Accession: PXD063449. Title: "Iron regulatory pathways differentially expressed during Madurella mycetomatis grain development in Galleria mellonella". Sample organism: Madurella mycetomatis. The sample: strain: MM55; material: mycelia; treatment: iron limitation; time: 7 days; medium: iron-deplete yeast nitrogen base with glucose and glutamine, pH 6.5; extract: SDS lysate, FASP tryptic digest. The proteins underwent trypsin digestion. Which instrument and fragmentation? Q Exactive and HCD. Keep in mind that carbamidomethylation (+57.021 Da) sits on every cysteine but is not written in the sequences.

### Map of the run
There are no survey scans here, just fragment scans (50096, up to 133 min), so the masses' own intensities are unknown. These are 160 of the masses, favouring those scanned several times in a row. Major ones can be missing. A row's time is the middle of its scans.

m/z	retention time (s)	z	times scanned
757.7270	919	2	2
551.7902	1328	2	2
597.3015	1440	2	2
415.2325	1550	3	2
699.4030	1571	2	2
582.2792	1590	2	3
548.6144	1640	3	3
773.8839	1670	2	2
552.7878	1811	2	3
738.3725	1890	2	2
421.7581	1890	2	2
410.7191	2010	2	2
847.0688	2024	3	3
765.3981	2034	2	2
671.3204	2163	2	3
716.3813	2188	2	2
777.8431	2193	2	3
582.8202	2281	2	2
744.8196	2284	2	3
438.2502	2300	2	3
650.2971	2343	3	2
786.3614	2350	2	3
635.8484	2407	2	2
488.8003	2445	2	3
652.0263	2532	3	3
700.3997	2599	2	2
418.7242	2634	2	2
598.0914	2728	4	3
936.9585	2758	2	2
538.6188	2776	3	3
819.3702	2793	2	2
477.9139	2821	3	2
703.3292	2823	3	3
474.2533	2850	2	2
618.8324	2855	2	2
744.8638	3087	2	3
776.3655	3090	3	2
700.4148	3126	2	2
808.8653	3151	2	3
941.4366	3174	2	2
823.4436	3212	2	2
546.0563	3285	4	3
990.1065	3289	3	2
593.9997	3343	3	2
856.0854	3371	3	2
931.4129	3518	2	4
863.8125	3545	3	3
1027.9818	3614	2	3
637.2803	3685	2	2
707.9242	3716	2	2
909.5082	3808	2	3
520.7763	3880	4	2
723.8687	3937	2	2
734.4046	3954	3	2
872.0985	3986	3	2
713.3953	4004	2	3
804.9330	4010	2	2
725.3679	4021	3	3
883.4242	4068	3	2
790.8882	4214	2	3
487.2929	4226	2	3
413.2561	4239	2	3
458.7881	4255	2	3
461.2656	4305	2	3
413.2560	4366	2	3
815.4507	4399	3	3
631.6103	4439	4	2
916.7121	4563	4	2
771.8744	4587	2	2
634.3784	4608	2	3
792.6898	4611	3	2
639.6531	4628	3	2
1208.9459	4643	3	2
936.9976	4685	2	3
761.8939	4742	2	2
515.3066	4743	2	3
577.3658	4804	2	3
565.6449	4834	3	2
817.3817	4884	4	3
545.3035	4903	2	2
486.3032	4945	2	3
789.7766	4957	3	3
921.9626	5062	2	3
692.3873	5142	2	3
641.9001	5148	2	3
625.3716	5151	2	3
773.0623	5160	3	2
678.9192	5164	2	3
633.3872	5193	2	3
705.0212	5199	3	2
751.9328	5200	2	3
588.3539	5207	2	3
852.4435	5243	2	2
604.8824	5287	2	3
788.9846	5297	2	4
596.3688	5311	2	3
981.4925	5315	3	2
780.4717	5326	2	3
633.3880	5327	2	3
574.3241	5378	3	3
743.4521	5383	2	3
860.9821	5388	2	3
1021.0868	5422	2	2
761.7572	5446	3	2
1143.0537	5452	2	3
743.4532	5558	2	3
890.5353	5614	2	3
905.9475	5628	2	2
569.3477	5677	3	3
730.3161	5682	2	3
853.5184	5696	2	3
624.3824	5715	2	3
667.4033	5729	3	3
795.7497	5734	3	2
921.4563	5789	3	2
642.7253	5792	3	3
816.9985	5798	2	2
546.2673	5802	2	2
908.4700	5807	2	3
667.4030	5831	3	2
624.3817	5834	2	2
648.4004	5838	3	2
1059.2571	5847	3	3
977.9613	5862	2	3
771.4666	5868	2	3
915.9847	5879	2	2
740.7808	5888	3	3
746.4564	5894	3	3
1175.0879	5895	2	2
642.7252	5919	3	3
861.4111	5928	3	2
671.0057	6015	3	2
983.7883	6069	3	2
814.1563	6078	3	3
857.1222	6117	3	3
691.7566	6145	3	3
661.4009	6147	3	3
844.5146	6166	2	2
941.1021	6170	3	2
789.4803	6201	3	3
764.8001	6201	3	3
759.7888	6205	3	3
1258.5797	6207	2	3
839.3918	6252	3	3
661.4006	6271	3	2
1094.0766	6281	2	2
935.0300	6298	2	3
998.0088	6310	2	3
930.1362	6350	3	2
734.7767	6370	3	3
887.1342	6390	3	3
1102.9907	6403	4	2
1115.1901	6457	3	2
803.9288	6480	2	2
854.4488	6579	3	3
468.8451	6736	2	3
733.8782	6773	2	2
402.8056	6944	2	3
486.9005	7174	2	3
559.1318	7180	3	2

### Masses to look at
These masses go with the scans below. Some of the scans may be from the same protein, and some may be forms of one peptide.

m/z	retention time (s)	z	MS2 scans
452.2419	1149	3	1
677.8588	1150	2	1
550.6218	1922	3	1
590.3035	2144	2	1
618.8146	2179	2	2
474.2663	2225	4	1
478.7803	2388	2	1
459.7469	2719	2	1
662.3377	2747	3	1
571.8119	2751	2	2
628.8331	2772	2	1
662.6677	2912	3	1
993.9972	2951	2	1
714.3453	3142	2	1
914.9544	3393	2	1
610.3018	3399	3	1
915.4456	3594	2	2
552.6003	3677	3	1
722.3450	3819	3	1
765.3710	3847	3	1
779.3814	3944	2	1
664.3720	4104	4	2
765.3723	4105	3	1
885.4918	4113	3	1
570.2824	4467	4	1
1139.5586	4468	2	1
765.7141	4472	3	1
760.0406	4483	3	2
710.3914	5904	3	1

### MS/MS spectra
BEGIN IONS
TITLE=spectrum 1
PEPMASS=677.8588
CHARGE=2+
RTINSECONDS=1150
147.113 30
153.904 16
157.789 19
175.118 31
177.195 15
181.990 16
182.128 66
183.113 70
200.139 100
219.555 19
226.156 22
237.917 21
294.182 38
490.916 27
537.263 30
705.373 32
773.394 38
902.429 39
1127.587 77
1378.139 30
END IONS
Fragment matches: y(1) 147.11 | y(2) 294.18 | y(4) 537.26 | y(6) 773.39 | y(7) 902.43 | y(9) 1127.59 | a(2) 200.14 | internal-PK 226.16
Peptide call: QVPKEHVNEFK - 99%

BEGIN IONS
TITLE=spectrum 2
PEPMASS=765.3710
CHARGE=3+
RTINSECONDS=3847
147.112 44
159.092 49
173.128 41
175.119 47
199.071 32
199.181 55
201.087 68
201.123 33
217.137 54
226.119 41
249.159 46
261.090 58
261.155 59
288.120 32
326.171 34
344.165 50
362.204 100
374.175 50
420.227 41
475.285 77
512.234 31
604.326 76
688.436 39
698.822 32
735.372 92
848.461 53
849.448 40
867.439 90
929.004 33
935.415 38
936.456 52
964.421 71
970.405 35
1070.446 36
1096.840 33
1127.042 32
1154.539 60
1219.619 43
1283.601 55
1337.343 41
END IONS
Fragment matches: y(1) 147.11 | y(2) 261.16 | y(3) 362.20 | y(4) 475.29 | y(5) 604.33 | y(6) 735.37 | y(7) 848.46 | b(7) 867.44 | b(10) 1154.54 | b(11) 1283.60 | b(8)-H2O 936.46 | a(2) 199.18 | internal-EA 201.09 | internal-ME 261.09 | internal-SEA 288.12 | internal-IME 374.18
Peptide call: ILQHM[Oxidation]VESEAEYIMELTNK - 99%

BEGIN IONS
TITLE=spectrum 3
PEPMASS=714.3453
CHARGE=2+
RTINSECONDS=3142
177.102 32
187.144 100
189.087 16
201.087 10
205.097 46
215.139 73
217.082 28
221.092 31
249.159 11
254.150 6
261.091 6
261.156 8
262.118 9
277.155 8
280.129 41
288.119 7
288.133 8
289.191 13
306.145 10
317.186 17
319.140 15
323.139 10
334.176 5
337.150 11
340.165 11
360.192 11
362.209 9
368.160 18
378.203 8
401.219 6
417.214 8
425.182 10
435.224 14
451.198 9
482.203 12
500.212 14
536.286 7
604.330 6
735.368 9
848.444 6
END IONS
Relative to scan 2, this peptide measures about 866.42 Da lighter. Shared peaks include that scan's y(2), y(5) and y(6). Shifted by that mass: that scan's b(10) to 288.12 (b(3) here).
Fragment matches: y(2) 261.16 | y(5) 604.33 | y(6) 735.37 | b(2) 217.08 | b(3) 288.12 | a(2) 189.09
Peptide call: SEAEYIMELTNK - 85%

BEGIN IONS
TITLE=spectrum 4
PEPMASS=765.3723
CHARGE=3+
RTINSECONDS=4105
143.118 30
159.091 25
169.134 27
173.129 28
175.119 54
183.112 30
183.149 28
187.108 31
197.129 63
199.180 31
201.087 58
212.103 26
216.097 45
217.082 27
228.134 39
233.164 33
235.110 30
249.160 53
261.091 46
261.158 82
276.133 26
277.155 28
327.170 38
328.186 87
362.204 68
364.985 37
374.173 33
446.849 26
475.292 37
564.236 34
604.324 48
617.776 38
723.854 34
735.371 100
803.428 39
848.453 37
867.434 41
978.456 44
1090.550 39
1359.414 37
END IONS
The same precursor as scan 2, but 4 min later. Recurring here: scan 2's b(7), y(2), y(3), y(4), y(5), y(6) and y(7).
Fragment matches: y(2) 261.16 | y(3) 362.20 | y(4) 475.29 | y(5) 604.32 | y(6) 735.37 | y(7) 848.45 | b(7) 867.43 | b(10)-CH4SO 1090.55 | a(2) 199.18 | internal-IME 374.17
Peptide call: ILQHM[Oxidation]VESEAEYIMELTNK - 90%

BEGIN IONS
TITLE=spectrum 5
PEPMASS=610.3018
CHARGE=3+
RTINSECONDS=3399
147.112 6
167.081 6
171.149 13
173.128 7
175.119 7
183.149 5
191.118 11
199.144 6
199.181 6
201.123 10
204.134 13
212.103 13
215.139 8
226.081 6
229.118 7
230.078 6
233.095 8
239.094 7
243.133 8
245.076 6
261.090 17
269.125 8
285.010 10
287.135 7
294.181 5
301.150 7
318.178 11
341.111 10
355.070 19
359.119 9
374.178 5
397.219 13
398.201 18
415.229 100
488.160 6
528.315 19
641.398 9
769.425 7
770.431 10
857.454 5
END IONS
Fragment matches: y(1) 147.11 | y(2) 204.13 | y(3) 318.18 | y(4) 415.23 | y(5) 528.32 | y(6) 641.40 | b(2) 199.14 | y(3)-NH3 301.15 | y(4)-H2O 397.22 | y(4)-NH3 398.20 | a(2) 171.15 | internal-VE-CO 201.12 | internal-PN 212.10 | internal-EL-CO 215.14 | internal-VE 229.12 | internal-ND 230.08 | internal-EM-CO 233.10 | internal-EL 243.13 | internal-DE 245.08 | internal-EM 261.09 | internal-PNG 269.13 | internal-END-H2O 341.11 | internal-END 359.12 | internal-ENDE 488.16
Peptide call: VVENDELEMEIIPNGK - 99%

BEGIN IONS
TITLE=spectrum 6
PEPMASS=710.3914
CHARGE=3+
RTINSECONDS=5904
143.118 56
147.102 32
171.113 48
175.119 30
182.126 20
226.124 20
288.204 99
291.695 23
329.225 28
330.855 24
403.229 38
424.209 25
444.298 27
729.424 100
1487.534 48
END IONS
Fragment matches: y(1) 175.12 | y(2) 288.20 | y(3) 403.23 | y(7) 729.42 | b(2) 171.11 | a(2) 143.12
Peptide call: GIEIIFLSNADNLGAVVDLR - 90%

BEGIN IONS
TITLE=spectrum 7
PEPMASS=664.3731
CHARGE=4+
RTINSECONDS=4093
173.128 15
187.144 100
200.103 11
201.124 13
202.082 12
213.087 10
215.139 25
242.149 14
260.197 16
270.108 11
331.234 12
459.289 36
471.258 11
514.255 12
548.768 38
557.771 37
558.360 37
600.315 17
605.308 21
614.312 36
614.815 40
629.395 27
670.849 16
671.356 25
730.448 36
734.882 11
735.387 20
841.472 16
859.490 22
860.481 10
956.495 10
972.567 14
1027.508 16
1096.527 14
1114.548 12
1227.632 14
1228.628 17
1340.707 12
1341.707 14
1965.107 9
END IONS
Fragment matches: y(2) 260.20 | y(3) 331.23 | y(5) 459.29 | y(6) 558.36 | y(7) 629.40 | y(8) 730.45 | y(9) 859.49 | y(10) 972.57 | b(2) 215.14 | y(9)-H2O 841.47 | a(2) 187.14 | internal-IS-CO 173.13 | internal-GAA 200.10 | internal-IS 201.12 | internal-LQ 242.15 | internal-PGD 270.11
Peptide call: TIPGDKKGESDISILQLETAVGAAIK - 90%

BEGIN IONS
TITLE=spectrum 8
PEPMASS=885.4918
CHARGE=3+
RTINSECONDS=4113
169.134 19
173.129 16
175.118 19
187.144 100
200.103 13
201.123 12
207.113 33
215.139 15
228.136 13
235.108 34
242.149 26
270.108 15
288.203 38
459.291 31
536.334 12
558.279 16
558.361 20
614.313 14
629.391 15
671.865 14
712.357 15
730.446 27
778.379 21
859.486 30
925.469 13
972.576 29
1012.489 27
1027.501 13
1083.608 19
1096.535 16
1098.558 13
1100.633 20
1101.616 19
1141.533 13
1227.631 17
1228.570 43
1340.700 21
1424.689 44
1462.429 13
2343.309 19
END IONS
Same neutral mass as scan 7, at another charge and at about the same time. Recurring here: scan 7's b(2), y(5), y(6), y(7), y(8), y(9) and y(10).
Fragment matches: y(5) 459.29 | y(6) 558.36 | y(7) 629.39 | y(8) 730.45 | y(9) 859.49 | y(10) 972.58 | y(11) 1100.63 | y(23) 2343.31 | b(2) 215.14 | y(11)-NH3 1083.61 | a(2) 187.14 | internal-GAA 200.10 | internal-AVG 228.14 | internal-PGD 270.11
Peptide call: TIPGDKKGESDISILQLETAVGAAIK - 90%

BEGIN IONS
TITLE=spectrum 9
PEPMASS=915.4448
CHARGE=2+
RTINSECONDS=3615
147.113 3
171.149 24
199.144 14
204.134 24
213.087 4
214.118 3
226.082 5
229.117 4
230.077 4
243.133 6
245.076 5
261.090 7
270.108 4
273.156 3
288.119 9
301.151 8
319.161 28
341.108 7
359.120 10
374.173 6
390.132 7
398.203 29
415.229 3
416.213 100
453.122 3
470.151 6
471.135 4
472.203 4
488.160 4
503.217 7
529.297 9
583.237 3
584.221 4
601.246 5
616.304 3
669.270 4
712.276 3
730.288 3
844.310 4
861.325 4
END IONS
Against scan 5, this peptide measures about 0.99 Da heavier. Recurring here: that scan's b(2), y(1) and y(2). Shifted by that mass: scan 5's y(3) to 319.16, y(4) to 416.21, y(5) to 529.30.
Fragment matches: y(1) 147.11 | y(2) 204.13 | y(3) 319.16 | y(4) 416.21 | y(5) 529.30 | b(2) 199.14 | y(3)-H2O 301.15 | y(4)-H2O 398.20 | b(6)-NH3 669.27 | a(2) 171.15 | internal-PN[Deamidated] 213.09 | internal-VE 229.12 | internal-ND 230.08 | internal-EL 243.13 | internal-DE 245.08 | internal-EM 261.09 | internal-PN[Deamidated]G 270.11 | internal-END-H2O 341.11 | internal-END 359.12 | internal-LEM 374.17 | internal-EME 390.13 | internal-NDEL 472.20 | internal-ENDE 488.16 | internal-ELEM 503.22
Peptide call: VVENDELEMEIIPN[Deamidated]GK - 85%

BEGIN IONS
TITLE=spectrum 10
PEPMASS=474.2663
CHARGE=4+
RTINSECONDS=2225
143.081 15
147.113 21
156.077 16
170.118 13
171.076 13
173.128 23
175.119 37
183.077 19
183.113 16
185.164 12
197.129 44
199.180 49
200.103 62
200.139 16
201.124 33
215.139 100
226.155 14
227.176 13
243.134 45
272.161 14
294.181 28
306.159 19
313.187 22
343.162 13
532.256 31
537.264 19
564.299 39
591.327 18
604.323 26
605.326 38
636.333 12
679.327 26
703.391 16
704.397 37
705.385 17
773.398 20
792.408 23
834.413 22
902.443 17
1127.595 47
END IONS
Against scan 1, this peptide measures about 539.33 Da heavier. The peaks in common include that scan's y(1), y(2), y(4), y(6), y(7) and y(9).
Fragment matches: y(1) 147.11 | y(2) 294.18 | y(4) 537.26 | y(5) 636.33 | y(6) 773.40 | y(7) 902.44 | y(9) 1127.60 | y(9)++ 564.30 | b(2) 227.18 | y(10)-NH3++ 605.33 | a(2) 199.18 | internal-IAQ 313.19 | internal-VNE 343.16 | internal-PKEHV 591.33
Peptide call: LLEIAQVPKEHVNEFK - 99%

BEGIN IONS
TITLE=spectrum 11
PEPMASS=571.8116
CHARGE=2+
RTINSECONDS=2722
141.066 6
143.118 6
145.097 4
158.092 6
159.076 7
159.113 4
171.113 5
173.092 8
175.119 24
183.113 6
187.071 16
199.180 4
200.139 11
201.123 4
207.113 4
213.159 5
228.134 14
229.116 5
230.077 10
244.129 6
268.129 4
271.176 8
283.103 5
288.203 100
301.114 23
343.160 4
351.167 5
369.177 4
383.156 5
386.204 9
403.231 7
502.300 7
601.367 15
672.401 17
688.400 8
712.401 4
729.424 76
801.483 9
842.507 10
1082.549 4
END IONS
Relative to scan 6, the neutral mass is about 986.54 Da lighter. Recurring here: that scan's y(1), y(2), y(3) and y(7).
Fragment matches: y(1) 175.12 | y(2) 288.20 | y(3) 403.23 | y(4) 502.30 | y(5) 601.37 | y(6) 672.40 | y(7) 729.42 | y(8) 842.51 | b(2) 187.07 | b(3) 301.11 | y(1)-NH3 158.09 | y(2)-NH3 271.18 | y(3)-NH3 386.20 | y(7)-NH3 712.40 | b(3)-H2O 283.10 | a(2) 159.08 | internal-LG-CO 143.12 | internal-LG 171.11 | internal-NL-CO 200.14 | internal-DL-CO 201.12 | internal-NL 228.13 | internal-DL 229.12 | internal-DN 230.08 | internal-DNL 343.16
Peptide call: ADNLGAVVDLR - 99%

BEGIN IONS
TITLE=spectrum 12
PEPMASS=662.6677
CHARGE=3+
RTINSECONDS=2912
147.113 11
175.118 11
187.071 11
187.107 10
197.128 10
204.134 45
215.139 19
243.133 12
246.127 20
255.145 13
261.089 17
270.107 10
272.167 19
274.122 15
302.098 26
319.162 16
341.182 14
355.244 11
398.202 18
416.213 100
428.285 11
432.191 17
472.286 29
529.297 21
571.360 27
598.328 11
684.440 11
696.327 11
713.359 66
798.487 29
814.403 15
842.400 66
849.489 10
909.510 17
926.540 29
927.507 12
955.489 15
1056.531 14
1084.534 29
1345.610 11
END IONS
Compared with scan 9, this peptide measures about 156.11 Da heavier. Shared peaks include scan 9's y(1), y(2), y(3), y(4) and y(5). Shifted by that mass: scan 9's b(2) to 355.24 (b(3) here).
Fragment matches: y(1) 147.11 | y(2) 204.13 | y(3) 319.16 | y(4) 416.21 | y(5) 529.30 | b(3) 355.24 | b(5) 598.33 | b(6) 713.36 | b(7) 842.40 | b(8) 955.49 | b(9) 1084.53 | y(2)-NH3 187.11 | y(4)-H2O 398.20 | b(6)-NH3 696.33 | a(7) 814.40 | a(9) 1056.53 | internal-EL-CO 215.14 | internal-EL 243.13 | internal-EM 261.09 | internal-PN[Deamidated]G 270.11
Peptide call: RVVENDELEMEIIPN[Deamidated]GK - 99%

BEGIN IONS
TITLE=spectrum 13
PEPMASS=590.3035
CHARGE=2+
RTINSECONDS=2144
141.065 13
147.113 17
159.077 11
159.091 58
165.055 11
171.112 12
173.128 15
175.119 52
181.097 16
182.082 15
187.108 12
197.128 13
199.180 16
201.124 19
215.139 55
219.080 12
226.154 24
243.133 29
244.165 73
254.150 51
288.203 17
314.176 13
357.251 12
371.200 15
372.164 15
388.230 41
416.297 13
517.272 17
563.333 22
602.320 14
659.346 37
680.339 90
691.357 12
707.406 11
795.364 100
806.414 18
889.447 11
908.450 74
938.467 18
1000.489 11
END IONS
Fragment matches: y(1) 175.12 | y(4) 388.23 | y(5) 517.27 | y(6) 680.34 | y(7) 795.36 | y(8) 908.45 | b(2) 159.08 | y(4)-NH3 371.20 | b(2)-H2O 141.07 | b(3)-H2O 254.15 | a(3) 244.17 | internal-TI-H2O 197.13 | internal-TI 215.14
Peptide call: GTIIDYEGGVR - 99%

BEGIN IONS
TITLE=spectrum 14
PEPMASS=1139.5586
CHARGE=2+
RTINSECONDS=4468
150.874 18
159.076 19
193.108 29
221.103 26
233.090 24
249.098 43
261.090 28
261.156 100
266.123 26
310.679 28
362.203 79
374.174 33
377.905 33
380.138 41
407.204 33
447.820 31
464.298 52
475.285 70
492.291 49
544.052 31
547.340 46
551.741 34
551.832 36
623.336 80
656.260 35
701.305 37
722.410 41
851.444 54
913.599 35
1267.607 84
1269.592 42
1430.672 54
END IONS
Against scan 2, the neutral mass is about 15.99 Da lighter. Shared peaks include scan 2's y(2), y(3) and y(4). Shifted by that mass: scan 2's b(7) to 851.44, b(11) to 1267.61.
Fragment matches: y(2) 261.16 | y(3) 362.20 | y(4) 475.29 | b(4) 492.29 | b(5) 623.34 | b(6) 722.41 | b(7) 851.44 | b(11) 1267.61 | b(12) 1430.67 | a(4) 464.30 | internal-ME 261.09 | internal-QH 266.12 | internal-IME 374.17
Peptide call: ILQHMVESEAEYIMELTNK - 99%

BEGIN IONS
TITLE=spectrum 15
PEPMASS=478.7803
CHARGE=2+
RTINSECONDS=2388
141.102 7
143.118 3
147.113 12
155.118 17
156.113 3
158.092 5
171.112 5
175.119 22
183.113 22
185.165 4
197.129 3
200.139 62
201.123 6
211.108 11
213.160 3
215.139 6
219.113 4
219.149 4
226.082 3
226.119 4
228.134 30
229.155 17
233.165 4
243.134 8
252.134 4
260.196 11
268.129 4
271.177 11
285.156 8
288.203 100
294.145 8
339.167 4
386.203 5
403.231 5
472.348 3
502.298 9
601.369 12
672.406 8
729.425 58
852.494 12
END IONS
Against scan 11, this peptide measures about 186.06 Da lighter. Recurring here: that scan's y(1), y(2), y(3), y(4), y(5), y(6) and y(7).
Fragment matches: y(1) 175.12 | y(2) 288.20 | y(3) 403.23 | y(4) 502.30 | y(5) 601.37 | y(6) 672.41 | y(7) 729.43 | b(2) 228.13 | b(3) 285.16 | y(1)-NH3 158.09 | y(2)-NH3 271.18 | y(3)-NH3 386.20 | b(2)-NH3 211.11 | b(3)-NH3 268.13 | b(4)-NH3 339.17 | a(2) 200.14 | internal-LG-CO 143.12 | internal-LG 171.11
Peptide call: NLGAVVDLR - 99%

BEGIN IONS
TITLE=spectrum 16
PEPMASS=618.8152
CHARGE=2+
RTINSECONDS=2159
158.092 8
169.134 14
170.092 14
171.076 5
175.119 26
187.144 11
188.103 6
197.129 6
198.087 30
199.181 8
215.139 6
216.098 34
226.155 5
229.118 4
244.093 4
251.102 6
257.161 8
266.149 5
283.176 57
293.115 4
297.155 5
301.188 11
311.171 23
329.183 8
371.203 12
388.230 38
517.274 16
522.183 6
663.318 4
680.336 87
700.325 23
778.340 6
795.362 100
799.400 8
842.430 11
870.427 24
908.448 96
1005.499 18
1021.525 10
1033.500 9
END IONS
Relative to scan 13, this peptide measures about 57.02 Da heavier. Recurring here: scan 13's y(1), y(4), y(5), y(6), y(7) and y(8). Shifted by that mass: scan 13's b(2) to 216.10 (b(3) here).
Fragment matches: y(1) 175.12 | y(4) 388.23 | y(5) 517.27 | y(6) 680.34 | y(7) 795.36 | y(8) 908.45 | y(9) 1021.53 | b(3) 216.10 | b(4) 329.18 | y(1)-NH3 158.09 | y(2)-NH3 257.16 | y(4)-NH3 371.20 | y(7)-NH3 778.34 | b(3)-H2O 198.09 | b(4)-H2O 311.17 | a(3) 188.10 | a(4) 301.19 | internal-TI-CO 187.14 | internal-TI-H2O 197.13 | internal-TI 215.14 | internal-ID 229.12 | internal-EGG 244.09 | internal-YE 293.12
Peptide call: GGTIIDYEGGVR - 99%

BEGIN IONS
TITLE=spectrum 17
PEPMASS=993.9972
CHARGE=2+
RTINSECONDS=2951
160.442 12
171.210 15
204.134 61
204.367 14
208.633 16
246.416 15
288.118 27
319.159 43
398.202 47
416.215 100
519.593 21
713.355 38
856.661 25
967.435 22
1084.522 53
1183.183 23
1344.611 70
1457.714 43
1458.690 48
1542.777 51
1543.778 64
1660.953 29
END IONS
Fragment matches: y(2) 204.13 | y(3) 319.16 | y(4) 416.22 | b(6) 713.36 | b(9) 1084.52 | b(11) 1344.61 | b(12) 1457.71 | y(4)-H2O 398.20
Peptide call: RVVENDELEMEIIPN[Deamidated]GK at M+1 - 80%

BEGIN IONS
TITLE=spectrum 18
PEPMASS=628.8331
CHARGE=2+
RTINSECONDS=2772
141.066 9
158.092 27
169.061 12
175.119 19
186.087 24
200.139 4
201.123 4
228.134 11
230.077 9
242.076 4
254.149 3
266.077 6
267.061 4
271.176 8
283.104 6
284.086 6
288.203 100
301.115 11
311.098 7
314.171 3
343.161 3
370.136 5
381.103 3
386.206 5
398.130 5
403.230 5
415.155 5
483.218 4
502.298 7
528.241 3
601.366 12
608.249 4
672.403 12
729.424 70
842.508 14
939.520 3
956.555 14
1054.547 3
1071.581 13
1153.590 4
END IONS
Compared with scan 11, this peptide measures about 114.04 Da heavier. The peaks in common include scan 11's y(1), y(2), y(3), y(4), y(5), y(6), y(7) and y(8). Moved by the same mass: scan 11's b(2) to 301.12 (b(3) here), b(3) to 415.16 (b(4) here).
Fragment matches: y(1) 175.12 | y(2) 288.20 | y(3) 403.23 | y(4) 502.30 | y(5) 601.37 | y(6) 672.40 | y(7) 729.42 | y(8) 842.51 | y(9) 956.56 | y(10) 1071.58 | b(2) 186.09 | b(3) 301.12 | b(4) 415.16 | b(5) 528.24 | y(2)-NH3 271.18 | y(3)-NH3 386.21 | y(9)-NH3 939.52 | y(10)-NH3 1054.55 | b(2)-NH3 169.06 | b(3)-H2O 283.10 | b(3)-NH3 284.09 | b(4)-NH3 398.13 | a(2) 158.09 | internal-NL-CO 200.14 | internal-NL 228.13 | internal-DN 230.08 | internal-VVD 314.17 | internal-DNL 343.16
Peptide call: NADNLGAVVDLR - 99%

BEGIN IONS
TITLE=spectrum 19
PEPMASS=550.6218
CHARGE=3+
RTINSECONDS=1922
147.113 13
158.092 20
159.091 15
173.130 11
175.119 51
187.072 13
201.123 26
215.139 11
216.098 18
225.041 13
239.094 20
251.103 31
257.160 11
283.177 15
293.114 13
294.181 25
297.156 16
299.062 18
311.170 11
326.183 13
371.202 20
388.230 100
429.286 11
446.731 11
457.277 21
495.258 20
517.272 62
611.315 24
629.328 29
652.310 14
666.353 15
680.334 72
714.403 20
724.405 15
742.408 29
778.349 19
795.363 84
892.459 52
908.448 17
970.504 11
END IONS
Compared with scan 16, this peptide measures about 413.23 Da heavier. Shared peaks include scan 16's y(1), y(4), y(5), y(6), y(7) and y(8). Shifted by that mass: scan 16's b(3) to 629.33 (b(7) here), b(4) to 742.41 (b(8) here).
Fragment matches: y(1) 175.12 | y(4) 388.23 | y(5) 517.27 | y(6) 680.33 | y(7) 795.36 | y(8) 908.45 | b(2) 187.07 | b(7) 629.33 | b(8) 742.41 | y(1)-NH3 158.09 | y(2)-NH3 257.16 | y(4)-NH3 371.20 | b(7)-H2O 611.32 | b(8)-H2O 724.41 | internal-TI 215.14 | internal-GGT 216.10 | internal-YE 293.11
Peptide call: ADVKGGTIIDYEGGVR - 99%

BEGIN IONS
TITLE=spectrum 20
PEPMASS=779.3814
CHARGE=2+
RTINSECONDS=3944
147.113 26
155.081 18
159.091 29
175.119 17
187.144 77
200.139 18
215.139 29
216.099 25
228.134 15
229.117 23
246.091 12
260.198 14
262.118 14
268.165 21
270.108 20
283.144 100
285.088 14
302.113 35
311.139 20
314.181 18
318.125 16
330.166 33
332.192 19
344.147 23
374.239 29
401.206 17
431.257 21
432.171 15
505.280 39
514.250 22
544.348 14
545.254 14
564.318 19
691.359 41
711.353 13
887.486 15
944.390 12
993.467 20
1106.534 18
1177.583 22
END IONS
Fragment matches: y(1) 147.11 | y(2) 260.20 | y(3) 374.24 | y(4) 505.28 | y(5) 691.36 | b(2) 311.14 | a(2) 283.14 | internal-WMN 432.17 | internal-NIWM 545.25 | W immonium 159.09
Peptide call: YFNTNNIWMNLK - 99%
Likely co-fragmented peptide: GPLIALGQEDEFIR/2 at m/z 779.42, with b(2) 155.08 | y(1) 175.12 | b(3) 268.17 | y(4) 564.32 | y(8) 993.47 | y(10) 1177.58

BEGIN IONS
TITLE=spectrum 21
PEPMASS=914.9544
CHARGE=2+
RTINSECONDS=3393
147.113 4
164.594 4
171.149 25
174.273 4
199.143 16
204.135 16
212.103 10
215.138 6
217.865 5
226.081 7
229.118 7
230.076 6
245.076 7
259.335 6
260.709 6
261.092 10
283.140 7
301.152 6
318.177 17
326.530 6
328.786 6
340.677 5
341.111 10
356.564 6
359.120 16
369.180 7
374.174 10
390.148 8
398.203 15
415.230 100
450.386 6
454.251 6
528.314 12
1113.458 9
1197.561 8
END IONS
The same neutral mass as scan 5, in a different charge state and at about the same time. Shared peaks include scan 5's b(2), y(1), y(2), y(3), y(4) and y(5).
Fragment matches: y(1) 147.11 | y(2) 204.14 | y(3) 318.18 | y(4) 415.23 | y(5) 528.31 | b(2) 199.14 | y(3)-NH3 301.15 | y(4)-NH3 398.20 | a(2) 171.15 | internal-PN 212.10 | internal-VE 229.12 | internal-ND 230.08 | internal-DE 245.08 | internal-EM 261.09 | internal-END-H2O 341.11 | internal-END 359.12 | internal-LEM 374.17
Peptide call: VVENDELEMEIIPNGK - 90%

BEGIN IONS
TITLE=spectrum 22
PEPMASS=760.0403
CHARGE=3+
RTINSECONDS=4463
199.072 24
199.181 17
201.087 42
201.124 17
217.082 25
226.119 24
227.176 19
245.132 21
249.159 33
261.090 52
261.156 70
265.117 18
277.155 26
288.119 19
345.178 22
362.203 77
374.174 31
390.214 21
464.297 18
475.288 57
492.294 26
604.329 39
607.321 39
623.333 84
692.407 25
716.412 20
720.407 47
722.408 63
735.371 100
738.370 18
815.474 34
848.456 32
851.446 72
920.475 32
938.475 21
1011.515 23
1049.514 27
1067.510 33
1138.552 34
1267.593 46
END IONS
The same neutral mass as scan 14, in a different charge state and at about the same time. Recurring here: scan 14's b(4), b(5), b(6), b(7), b(11), y(2), y(3) and y(4).
Fragment matches: y(2) 261.16 | y(3) 362.20 | y(4) 475.29 | y(5) 604.33 | y(6) 735.37 | y(7) 848.46 | y(8) 1011.52 | b(2) 227.18 | b(4) 492.29 | b(5) 623.33 | b(6) 722.41 | b(7) 851.45 | b(8) 938.48 | b(9) 1067.51 | b(10) 1138.55 | b(11) 1267.59 | y(3)-NH3 345.18 | b(8)-H2O 920.48 | b(9)-H2O 1049.51 | a(2) 199.18 | a(4) 464.30 | internal-ES-H2O 199.07 | internal-EA 201.09 | internal-ES 217.08 | internal-IM 245.13 | internal-YI-CO 249.16 | internal-ME 261.09 | internal-YI 277.16 | internal-SEA 288.12 | internal-IME 374.17
Peptide call: ILQHMVESEAEYIMELTNK - 99%

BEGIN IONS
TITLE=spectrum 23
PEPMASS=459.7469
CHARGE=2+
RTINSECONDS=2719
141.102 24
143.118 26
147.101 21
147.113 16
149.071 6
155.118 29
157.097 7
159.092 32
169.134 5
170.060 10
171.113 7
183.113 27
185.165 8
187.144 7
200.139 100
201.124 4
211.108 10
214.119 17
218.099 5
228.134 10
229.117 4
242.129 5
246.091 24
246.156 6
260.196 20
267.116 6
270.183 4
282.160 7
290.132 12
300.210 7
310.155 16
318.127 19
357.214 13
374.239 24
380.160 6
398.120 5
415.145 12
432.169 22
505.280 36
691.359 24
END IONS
Against scan 20, this peptide measures about 639.27 Da lighter. The peaks in common include that scan's y(1), y(2), y(3), y(4) and y(5).
Fragment matches: y(1) 147.11 | y(2) 260.20 | y(3) 374.24 | y(4) 505.28 | y(5) 691.36 | b(2) 228.13 | y(3)-NH3 357.21 | b(2)-NH3 211.11 | a(2) 200.14 | internal-MN 246.09 | internal-WM-CO 290.13 | internal-WM 318.13 | internal-WMN 432.17 | W immonium 159.09
Peptide call: NIWMNLK - 99%

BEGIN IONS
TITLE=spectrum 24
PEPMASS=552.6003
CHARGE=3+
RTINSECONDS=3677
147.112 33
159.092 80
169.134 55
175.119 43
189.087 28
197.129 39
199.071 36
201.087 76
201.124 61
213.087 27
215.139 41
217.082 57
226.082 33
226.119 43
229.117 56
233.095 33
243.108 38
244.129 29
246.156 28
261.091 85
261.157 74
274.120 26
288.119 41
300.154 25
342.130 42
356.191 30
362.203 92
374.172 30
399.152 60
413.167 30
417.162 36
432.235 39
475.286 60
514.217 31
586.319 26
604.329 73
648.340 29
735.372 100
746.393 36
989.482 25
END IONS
Against scan 3, this peptide measures about 228.10 Da heavier. Recurring here: that scan's y(2), y(5) and y(6).
Fragment matches: y(1) 147.11 | y(2) 261.16 | y(3) 362.20 | y(4) 475.29 | y(5) 604.33 | y(6) 735.37 | b(2) 229.12 | y(2)-NH3 244.13 | y(5)-H2O 586.32 | a(2) 201.12 | internal-SEA 288.12 | internal-IME 374.17 | internal-ESEA 417.16
Peptide call: VESEAEYIMELTNK - 99%

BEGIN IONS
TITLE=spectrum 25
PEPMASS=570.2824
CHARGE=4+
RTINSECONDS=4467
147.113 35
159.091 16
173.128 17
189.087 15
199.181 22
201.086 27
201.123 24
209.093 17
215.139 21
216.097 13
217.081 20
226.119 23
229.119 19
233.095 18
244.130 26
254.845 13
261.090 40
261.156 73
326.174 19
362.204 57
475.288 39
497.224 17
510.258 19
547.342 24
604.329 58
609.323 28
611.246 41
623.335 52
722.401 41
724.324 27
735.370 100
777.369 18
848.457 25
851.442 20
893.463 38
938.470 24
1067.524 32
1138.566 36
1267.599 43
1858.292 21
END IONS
The same neutral mass as scan 22, in a different charge state and at about the same time. The peaks in common include that scan's b(10), b(11), y(2), y(3), y(4), y(5), y(6) and y(7).
Fragment matches: y(1) 147.11 | y(2) 261.16 | y(3) 362.20 | y(4) 475.29 | y(5) 604.33 | y(6) 735.37 | y(7) 848.46 | b(5) 623.34 | b(6) 722.40 | b(7) 851.44 | b(8) 938.47 | b(9) 1067.52 | b(10) 1138.57 | b(11) 1267.60 | y(2)-NH3 244.13 | a(2) 199.18 | internal-ES-CO 189.09 | internal-EA 201.09 | internal-VE-CO 201.12 | internal-LT 215.14 | internal-TN 216.10 | internal-ES 217.08 | internal-VE 229.12 | internal-ME-CO 233.10 | internal-ME 261.09
Peptide call: ILQHMVESEAEYIMELTNK - 99%

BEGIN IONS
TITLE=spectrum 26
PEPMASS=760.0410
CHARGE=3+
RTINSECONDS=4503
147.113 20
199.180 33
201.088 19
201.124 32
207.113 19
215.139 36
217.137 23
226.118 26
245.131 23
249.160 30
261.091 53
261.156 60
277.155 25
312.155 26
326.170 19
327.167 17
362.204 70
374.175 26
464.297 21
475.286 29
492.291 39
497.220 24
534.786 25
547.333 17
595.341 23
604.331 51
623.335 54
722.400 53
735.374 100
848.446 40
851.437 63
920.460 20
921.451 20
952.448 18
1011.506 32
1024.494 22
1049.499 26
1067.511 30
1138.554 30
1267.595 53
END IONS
The same neutral mass as scan 25, at another charge. The peaks in common include that scan's b(11), y(1), y(2), y(3), y(4), y(5), y(6) and y(7).
Fragment matches: y(1) 147.11 | y(2) 261.16 | y(3) 362.20 | y(4) 475.29 | y(5) 604.33 | y(6) 735.37 | y(7) 848.45 | y(8) 1011.51 | b(4) 492.29 | b(5) 623.34 | b(6) 722.40 | b(7) 851.44 | b(9) 1067.51 | b(10) 1138.55 | b(11) 1267.60 | b(8)-H2O 920.46 | b(8)-NH3 921.45 | b(9)-H2O 1049.50 | a(2) 199.18 | a(4) 464.30 | a(5) 595.34 | internal-EA 201.09 | internal-LT 215.14 | internal-IM-CO 217.14 | internal-IM 245.13 | internal-YI-CO 249.16 | internal-ME 261.09 | internal-YI 277.16 | internal-IME 374.18 | internal-HMVE 497.22
Peptide call: ILQHMVESEAEYIMELTNK - 99%

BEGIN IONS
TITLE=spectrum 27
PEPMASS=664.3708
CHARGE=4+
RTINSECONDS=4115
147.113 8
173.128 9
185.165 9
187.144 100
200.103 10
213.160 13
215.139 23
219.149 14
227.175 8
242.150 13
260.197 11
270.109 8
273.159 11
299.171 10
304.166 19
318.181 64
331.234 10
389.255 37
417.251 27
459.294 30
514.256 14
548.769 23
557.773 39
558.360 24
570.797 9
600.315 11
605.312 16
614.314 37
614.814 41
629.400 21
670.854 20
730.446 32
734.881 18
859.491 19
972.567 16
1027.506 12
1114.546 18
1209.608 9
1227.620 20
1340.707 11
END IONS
The same neutral mass as scan 8, in a different charge state and at about the same time. Shared peaks include scan 8's b(2), y(5), y(6), y(7), y(8), y(9) and y(10).
Fragment matches: y(1) 147.11 | y(2) 260.20 | y(3) 331.23 | y(5) 459.29 | y(6) 558.36 | y(7) 629.40 | y(8) 730.45 | y(9) 859.49 | y(10) 972.57 | b(2) 215.14 | a(2) 187.14 | internal-GAA 200.10 | internal-PGD 270.11 | internal-AVGA 299.17
Peptide call: TIPGDKKGESDISILQLETAVGAAIK - 90%

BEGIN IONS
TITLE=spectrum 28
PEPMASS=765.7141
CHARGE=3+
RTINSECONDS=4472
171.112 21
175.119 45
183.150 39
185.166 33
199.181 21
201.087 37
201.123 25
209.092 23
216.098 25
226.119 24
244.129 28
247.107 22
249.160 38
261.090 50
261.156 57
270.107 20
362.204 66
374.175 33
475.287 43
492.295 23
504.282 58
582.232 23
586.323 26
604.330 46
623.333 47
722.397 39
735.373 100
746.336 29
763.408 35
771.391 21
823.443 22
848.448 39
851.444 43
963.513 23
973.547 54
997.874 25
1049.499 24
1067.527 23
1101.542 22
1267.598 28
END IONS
Fragment matches: y(2) 261.16 | y(3) 362.20 | y(4) 475.29 | y(5) 604.33 | b(4) 492.30 | b(5) 623.33 | b(6) 722.40 | b(7) 851.44 | b(9) 1067.53 | b(11) 1267.60 | y(2)-NH3 244.13 | y(5)-H2O 586.32 | y(8)-CH4SO 963.51 | b(9)-H2O 1049.50 | a(2) 199.18
Peptide call: ILQHMVESEAEYIM[Oxidation]ELTNK at M+1 - 90%

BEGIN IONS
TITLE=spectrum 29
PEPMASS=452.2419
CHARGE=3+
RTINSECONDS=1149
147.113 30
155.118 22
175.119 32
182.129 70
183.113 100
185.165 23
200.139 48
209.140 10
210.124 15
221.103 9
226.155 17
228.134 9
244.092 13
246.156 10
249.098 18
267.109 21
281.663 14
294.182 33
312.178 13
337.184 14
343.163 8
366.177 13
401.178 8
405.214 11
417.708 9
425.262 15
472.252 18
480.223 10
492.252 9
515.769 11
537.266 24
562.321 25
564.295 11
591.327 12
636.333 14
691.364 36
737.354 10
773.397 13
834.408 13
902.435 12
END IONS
Same neutral mass as scan 1, in a different charge state and at about the same time. The peaks in common include that scan's y(1), y(2), y(4), y(6) and y(7).
Fragment matches: y(1) 147.11 | y(2) 294.18 | y(4) 537.27 | y(5) 636.33 | y(6) 773.40 | y(7) 902.44 | y(8)++ 515.77 | y(9)++ 564.30 | b(2) 228.13 | y(3)-H2O 405.21 | b(2)-H2O 210.12 | a(2) 200.14 | internal-VNE 343.16 | internal-EHV 366.18 | internal-EHVN 480.22 | internal-PKEHV 591.33
Peptide call: QVPKEHVNEFK - 99%

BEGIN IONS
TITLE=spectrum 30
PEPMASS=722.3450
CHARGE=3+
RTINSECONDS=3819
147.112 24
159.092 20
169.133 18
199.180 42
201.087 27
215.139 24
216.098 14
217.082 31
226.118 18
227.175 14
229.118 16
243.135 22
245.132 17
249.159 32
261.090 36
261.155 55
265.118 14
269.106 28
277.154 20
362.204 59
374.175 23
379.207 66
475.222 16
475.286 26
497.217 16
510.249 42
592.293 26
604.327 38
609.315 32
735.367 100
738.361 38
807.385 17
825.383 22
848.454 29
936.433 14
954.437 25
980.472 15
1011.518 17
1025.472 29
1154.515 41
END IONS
Relative to scan 22, this peptide measures about 113.09 Da lighter. Shared peaks include scan 22's y(2), y(3), y(4), y(5), y(6), y(7) and y(8). Shifted by that mass: scan 22's b(4) to 379.21 (b(3) here), b(5) to 510.25 (b(4) here), b(6) to 609.32 (b(5) here), b(7) to 738.36 (b(6) here), b(8) to 825.38 (b(7) here).
Fragment matches: y(1) 147.11 | y(2) 261.16 | y(3) 362.20 | y(4) 475.29 | y(5) 604.33 | y(6) 735.37 | y(7) 848.45 | y(8) 1011.52 | b(3) 379.21 | b(4) 510.25 | b(5) 609.32 | b(6) 738.36 | b(7) 825.38 | b(8) 954.44 | b(9) 1025.47 | b(10) 1154.52 | b(5)-NH3 592.29 | b(7)-H2O 807.39 | b(8)-H2O 936.43 | internal-EA 201.09 | internal-LT 215.14 | internal-TN 216.10 | internal-ES 217.08 | internal-VE 229.12 | internal-EL 243.14 | internal-IM 245.13 | internal-YI-CO 249.16 | internal-ME 261.09 | internal-HM 269.11 | internal-YI 277.15 | internal-IME 374.18 | internal-MELT 475.22 | internal-HMVE 497.22
Peptide call: LQHMVESEAEYIMELTNK - 99%

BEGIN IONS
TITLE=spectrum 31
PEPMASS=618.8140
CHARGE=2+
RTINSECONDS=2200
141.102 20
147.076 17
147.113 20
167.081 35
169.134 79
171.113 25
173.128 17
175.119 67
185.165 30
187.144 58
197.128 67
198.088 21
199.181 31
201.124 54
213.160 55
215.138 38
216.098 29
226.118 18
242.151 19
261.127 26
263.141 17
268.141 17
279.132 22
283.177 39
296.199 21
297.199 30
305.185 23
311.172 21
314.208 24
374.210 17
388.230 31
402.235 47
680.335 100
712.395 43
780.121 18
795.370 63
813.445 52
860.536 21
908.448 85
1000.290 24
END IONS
Same precursor as scan 16. Shared peaks include that scan's b(3), y(1), y(4), y(6), y(7) and y(8).
Fragment matches: y(1) 175.12 | y(4) 388.23 | y(6) 680.34 | y(7) 795.37 | y(8) 908.45 | b(3) 216.10 | b(3)-H2O 198.09 | b(4)-H2O 311.17
Peptide call: GGTIIDYEGGVR - 99%
Likely co-fragmented peptide: DLPVTPVNPGTK/2 at m/z 619.34, with y(1) 147.11 | y(3) 305.19 | y(4) 402.24 | y(7) 712.40 | y(8) 813.45

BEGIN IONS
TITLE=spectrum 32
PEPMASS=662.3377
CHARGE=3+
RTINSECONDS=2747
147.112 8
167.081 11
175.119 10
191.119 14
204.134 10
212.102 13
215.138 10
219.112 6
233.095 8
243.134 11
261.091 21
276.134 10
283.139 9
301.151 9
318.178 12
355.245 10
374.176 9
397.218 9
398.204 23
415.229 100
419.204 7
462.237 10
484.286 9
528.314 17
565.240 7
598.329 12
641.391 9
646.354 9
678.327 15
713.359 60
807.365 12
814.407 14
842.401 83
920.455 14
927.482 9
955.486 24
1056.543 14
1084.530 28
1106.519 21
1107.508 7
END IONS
Relative to scan 12, this peptide measures about 0.99 Da lighter. Recurring here: scan 12's b(3), b(5), b(6), b(7), b(8), b(9), y(1) and y(2). Shifted by that mass: that scan's y(3) to 318.18, y(4) to 415.23, y(5) to 528.31.
Fragment matches: y(1) 147.11 | y(2) 204.13 | y(3) 318.18 | y(4) 415.23 | y(5) 528.31 | y(6) 641.39 | b(3) 355.25 | b(4) 484.29 | b(5) 598.33 | b(6) 713.36 | b(7) 842.40 | b(8) 955.49 | b(9) 1084.53 | y(3)-NH3 301.15 | y(4)-H2O 397.22 | y(4)-NH3 398.20 | y(14)-NH3++ 807.37 | a(7) 814.41 | internal-PN 212.10 | internal-EL-CO 215.14 | internal-EM-CO 233.10 | internal-EL 243.13 | internal-EM 261.09 | internal-LEM 374.18
Peptide call: RVVENDELEMEIIPNGK - 99%
Likely co-fragmented peptide: AFGELELCETR/2 at m/z 662.82, with y(1) 175.12 | b(2) 219.11 | b(3) 276.13 | y(4) 565.24 | y(5) 678.33 | y(7) 920.46 | y(9) 1106.52

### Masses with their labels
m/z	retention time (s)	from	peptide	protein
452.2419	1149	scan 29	QVPKEHVNEFK	UTP--glucose-1-phosphate uridylyltransferase (A0A175VPZ3)
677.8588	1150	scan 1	QVPKEHVNEFK	UTP--glucose-1-phosphate uridylyltransferase (A0A175VPZ3)
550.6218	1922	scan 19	ADVKGGTIIDYEGGVR	UTP--glucose-1-phosphate uridylyltransferase (A0A175VPZ3)
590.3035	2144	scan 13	GTIIDYEGGVR	UTP--glucose-1-phosphate uridylyltransferase (A0A175VPZ3)
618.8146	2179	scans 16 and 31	GGTIIDYEGGVR	UTP--glucose-1-phosphate uridylyltransferase (A0A175VPZ3)
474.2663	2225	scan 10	LLEIAQVPKEHVNEFK	UTP--glucose-1-phosphate uridylyltransferase (A0A175VPZ3)
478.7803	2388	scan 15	NLGAVVDLR	UTP--glucose-1-phosphate uridylyltransferase (A0A175VPZ3)
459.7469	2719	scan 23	NIWMNLK	UTP--glucose-1-phosphate uridylyltransferase (A0A175VPZ3)
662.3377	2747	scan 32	RVVENDELEMEIIPNGK	UTP--glucose-1-phosphate uridylyltransferase (A0A175VPZ3)
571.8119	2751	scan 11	ADNLGAVVDLR	UTP--glucose-1-phosphate uridylyltransferase (A0A175VPZ3)
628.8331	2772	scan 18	NADNLGAVVDLR	UTP--glucose-1-phosphate uridylyltransferase (A0A175VPZ3)
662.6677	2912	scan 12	RVVENDELEMEIIPN[Deamidated]GK	UTP--glucose-1-phosphate uridylyltransferase (A0A175VPZ3)
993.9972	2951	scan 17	RVVENDELEMEIIPN[Deamidated]GK at M+1 (uncertain)	UTP--glucose-1-phosphate uridylyltransferase (A0A175VPZ3), if the peptide is right
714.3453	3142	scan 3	SEAEYIMELTNK	UTP--glucose-1-phosphate uridylyltransferase (A0A175VPZ3)
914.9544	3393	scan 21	VVENDELEMEIIPNGK	UTP--glucose-1-phosphate uridylyltransferase (A0A175VPZ3)
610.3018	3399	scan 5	VVENDELEMEIIPNGK	UTP--glucose-1-phosphate uridylyltransferase (A0A175VPZ3)
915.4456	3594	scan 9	VVENDELEMEIIPN[Deamidated]GK	UTP--glucose-1-phosphate uridylyltransferase (A0A175VPZ3)
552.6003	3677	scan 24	VESEAEYIMELTNK	UTP--glucose-1-phosphate uridylyltransferase (A0A175VPZ3)
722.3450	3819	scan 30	LQHMVESEAEYIMELTNK	UTP--glucose-1-phosphate uridylyltransferase (A0A175VPZ3)
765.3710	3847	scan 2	ILQHM[Oxidation]VESEAEYIMELTNK	UTP--glucose-1-phosphate uridylyltransferase (A0A175VPZ3)
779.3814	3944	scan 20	YFNTNNIWMNLK	UTP--glucose-1-phosphate uridylyltransferase (A0A175VPZ3)
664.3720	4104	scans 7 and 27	TIPGDKKGESDISILQLETAVGAAIK	UTP--glucose-1-phosphate uridylyltransferase (A0A175VPZ3)
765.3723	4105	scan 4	ILQHM[Oxidation]VESEAEYIMELTNK	UTP--glucose-1-phosphate uridylyltransferase (A0A175VPZ3)
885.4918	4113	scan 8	TIPGDKKGESDISILQLETAVGAAIK	UTP--glucose-1-phosphate uridylyltransferase (A0A175VPZ3)
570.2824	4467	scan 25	ILQHMVESEAEYIMELTNK	UTP--glucose-1-phosphate uridylyltransferase (A0A175VPZ3)
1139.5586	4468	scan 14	ILQHMVESEAEYIMELTNK	UTP--glucose-1-phosphate uridylyltransferase (A0A175VPZ3)
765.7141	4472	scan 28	ILQHMVESEAEYIM[Oxidation]ELTNK at M+1	UTP--glucose-1-phosphate uridylyltransferase (A0A175VPZ3)
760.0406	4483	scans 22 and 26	ILQHMVESEAEYIMELTNK	UTP--glucose-1-phosphate uridylyltransferase (A0A175VPZ3)
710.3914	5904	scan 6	GIEIIFLSNADNLGAVVDLR	UTP--glucose-1-phosphate uridylyltransferase (A0A175VPZ3)

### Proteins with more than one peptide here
- Scans 1, 2, 3, 4, 5, 6, 7, 8, 9, 10, 11, 12, 13, 14, 15, 16, 18, 19, 20, 21, 22, 23, 24, 25, 26, 27, 28, 29, 30, 31 and 32: 18 peptides of UTP--glucose-1-phosphate uridylyltransferase (MMYC01_210161, A0A175VPZ3). These scans cover residues 258-296, 299-330, 337-348 and 352-394 of its 524 residues. Scan 17 may belong here too.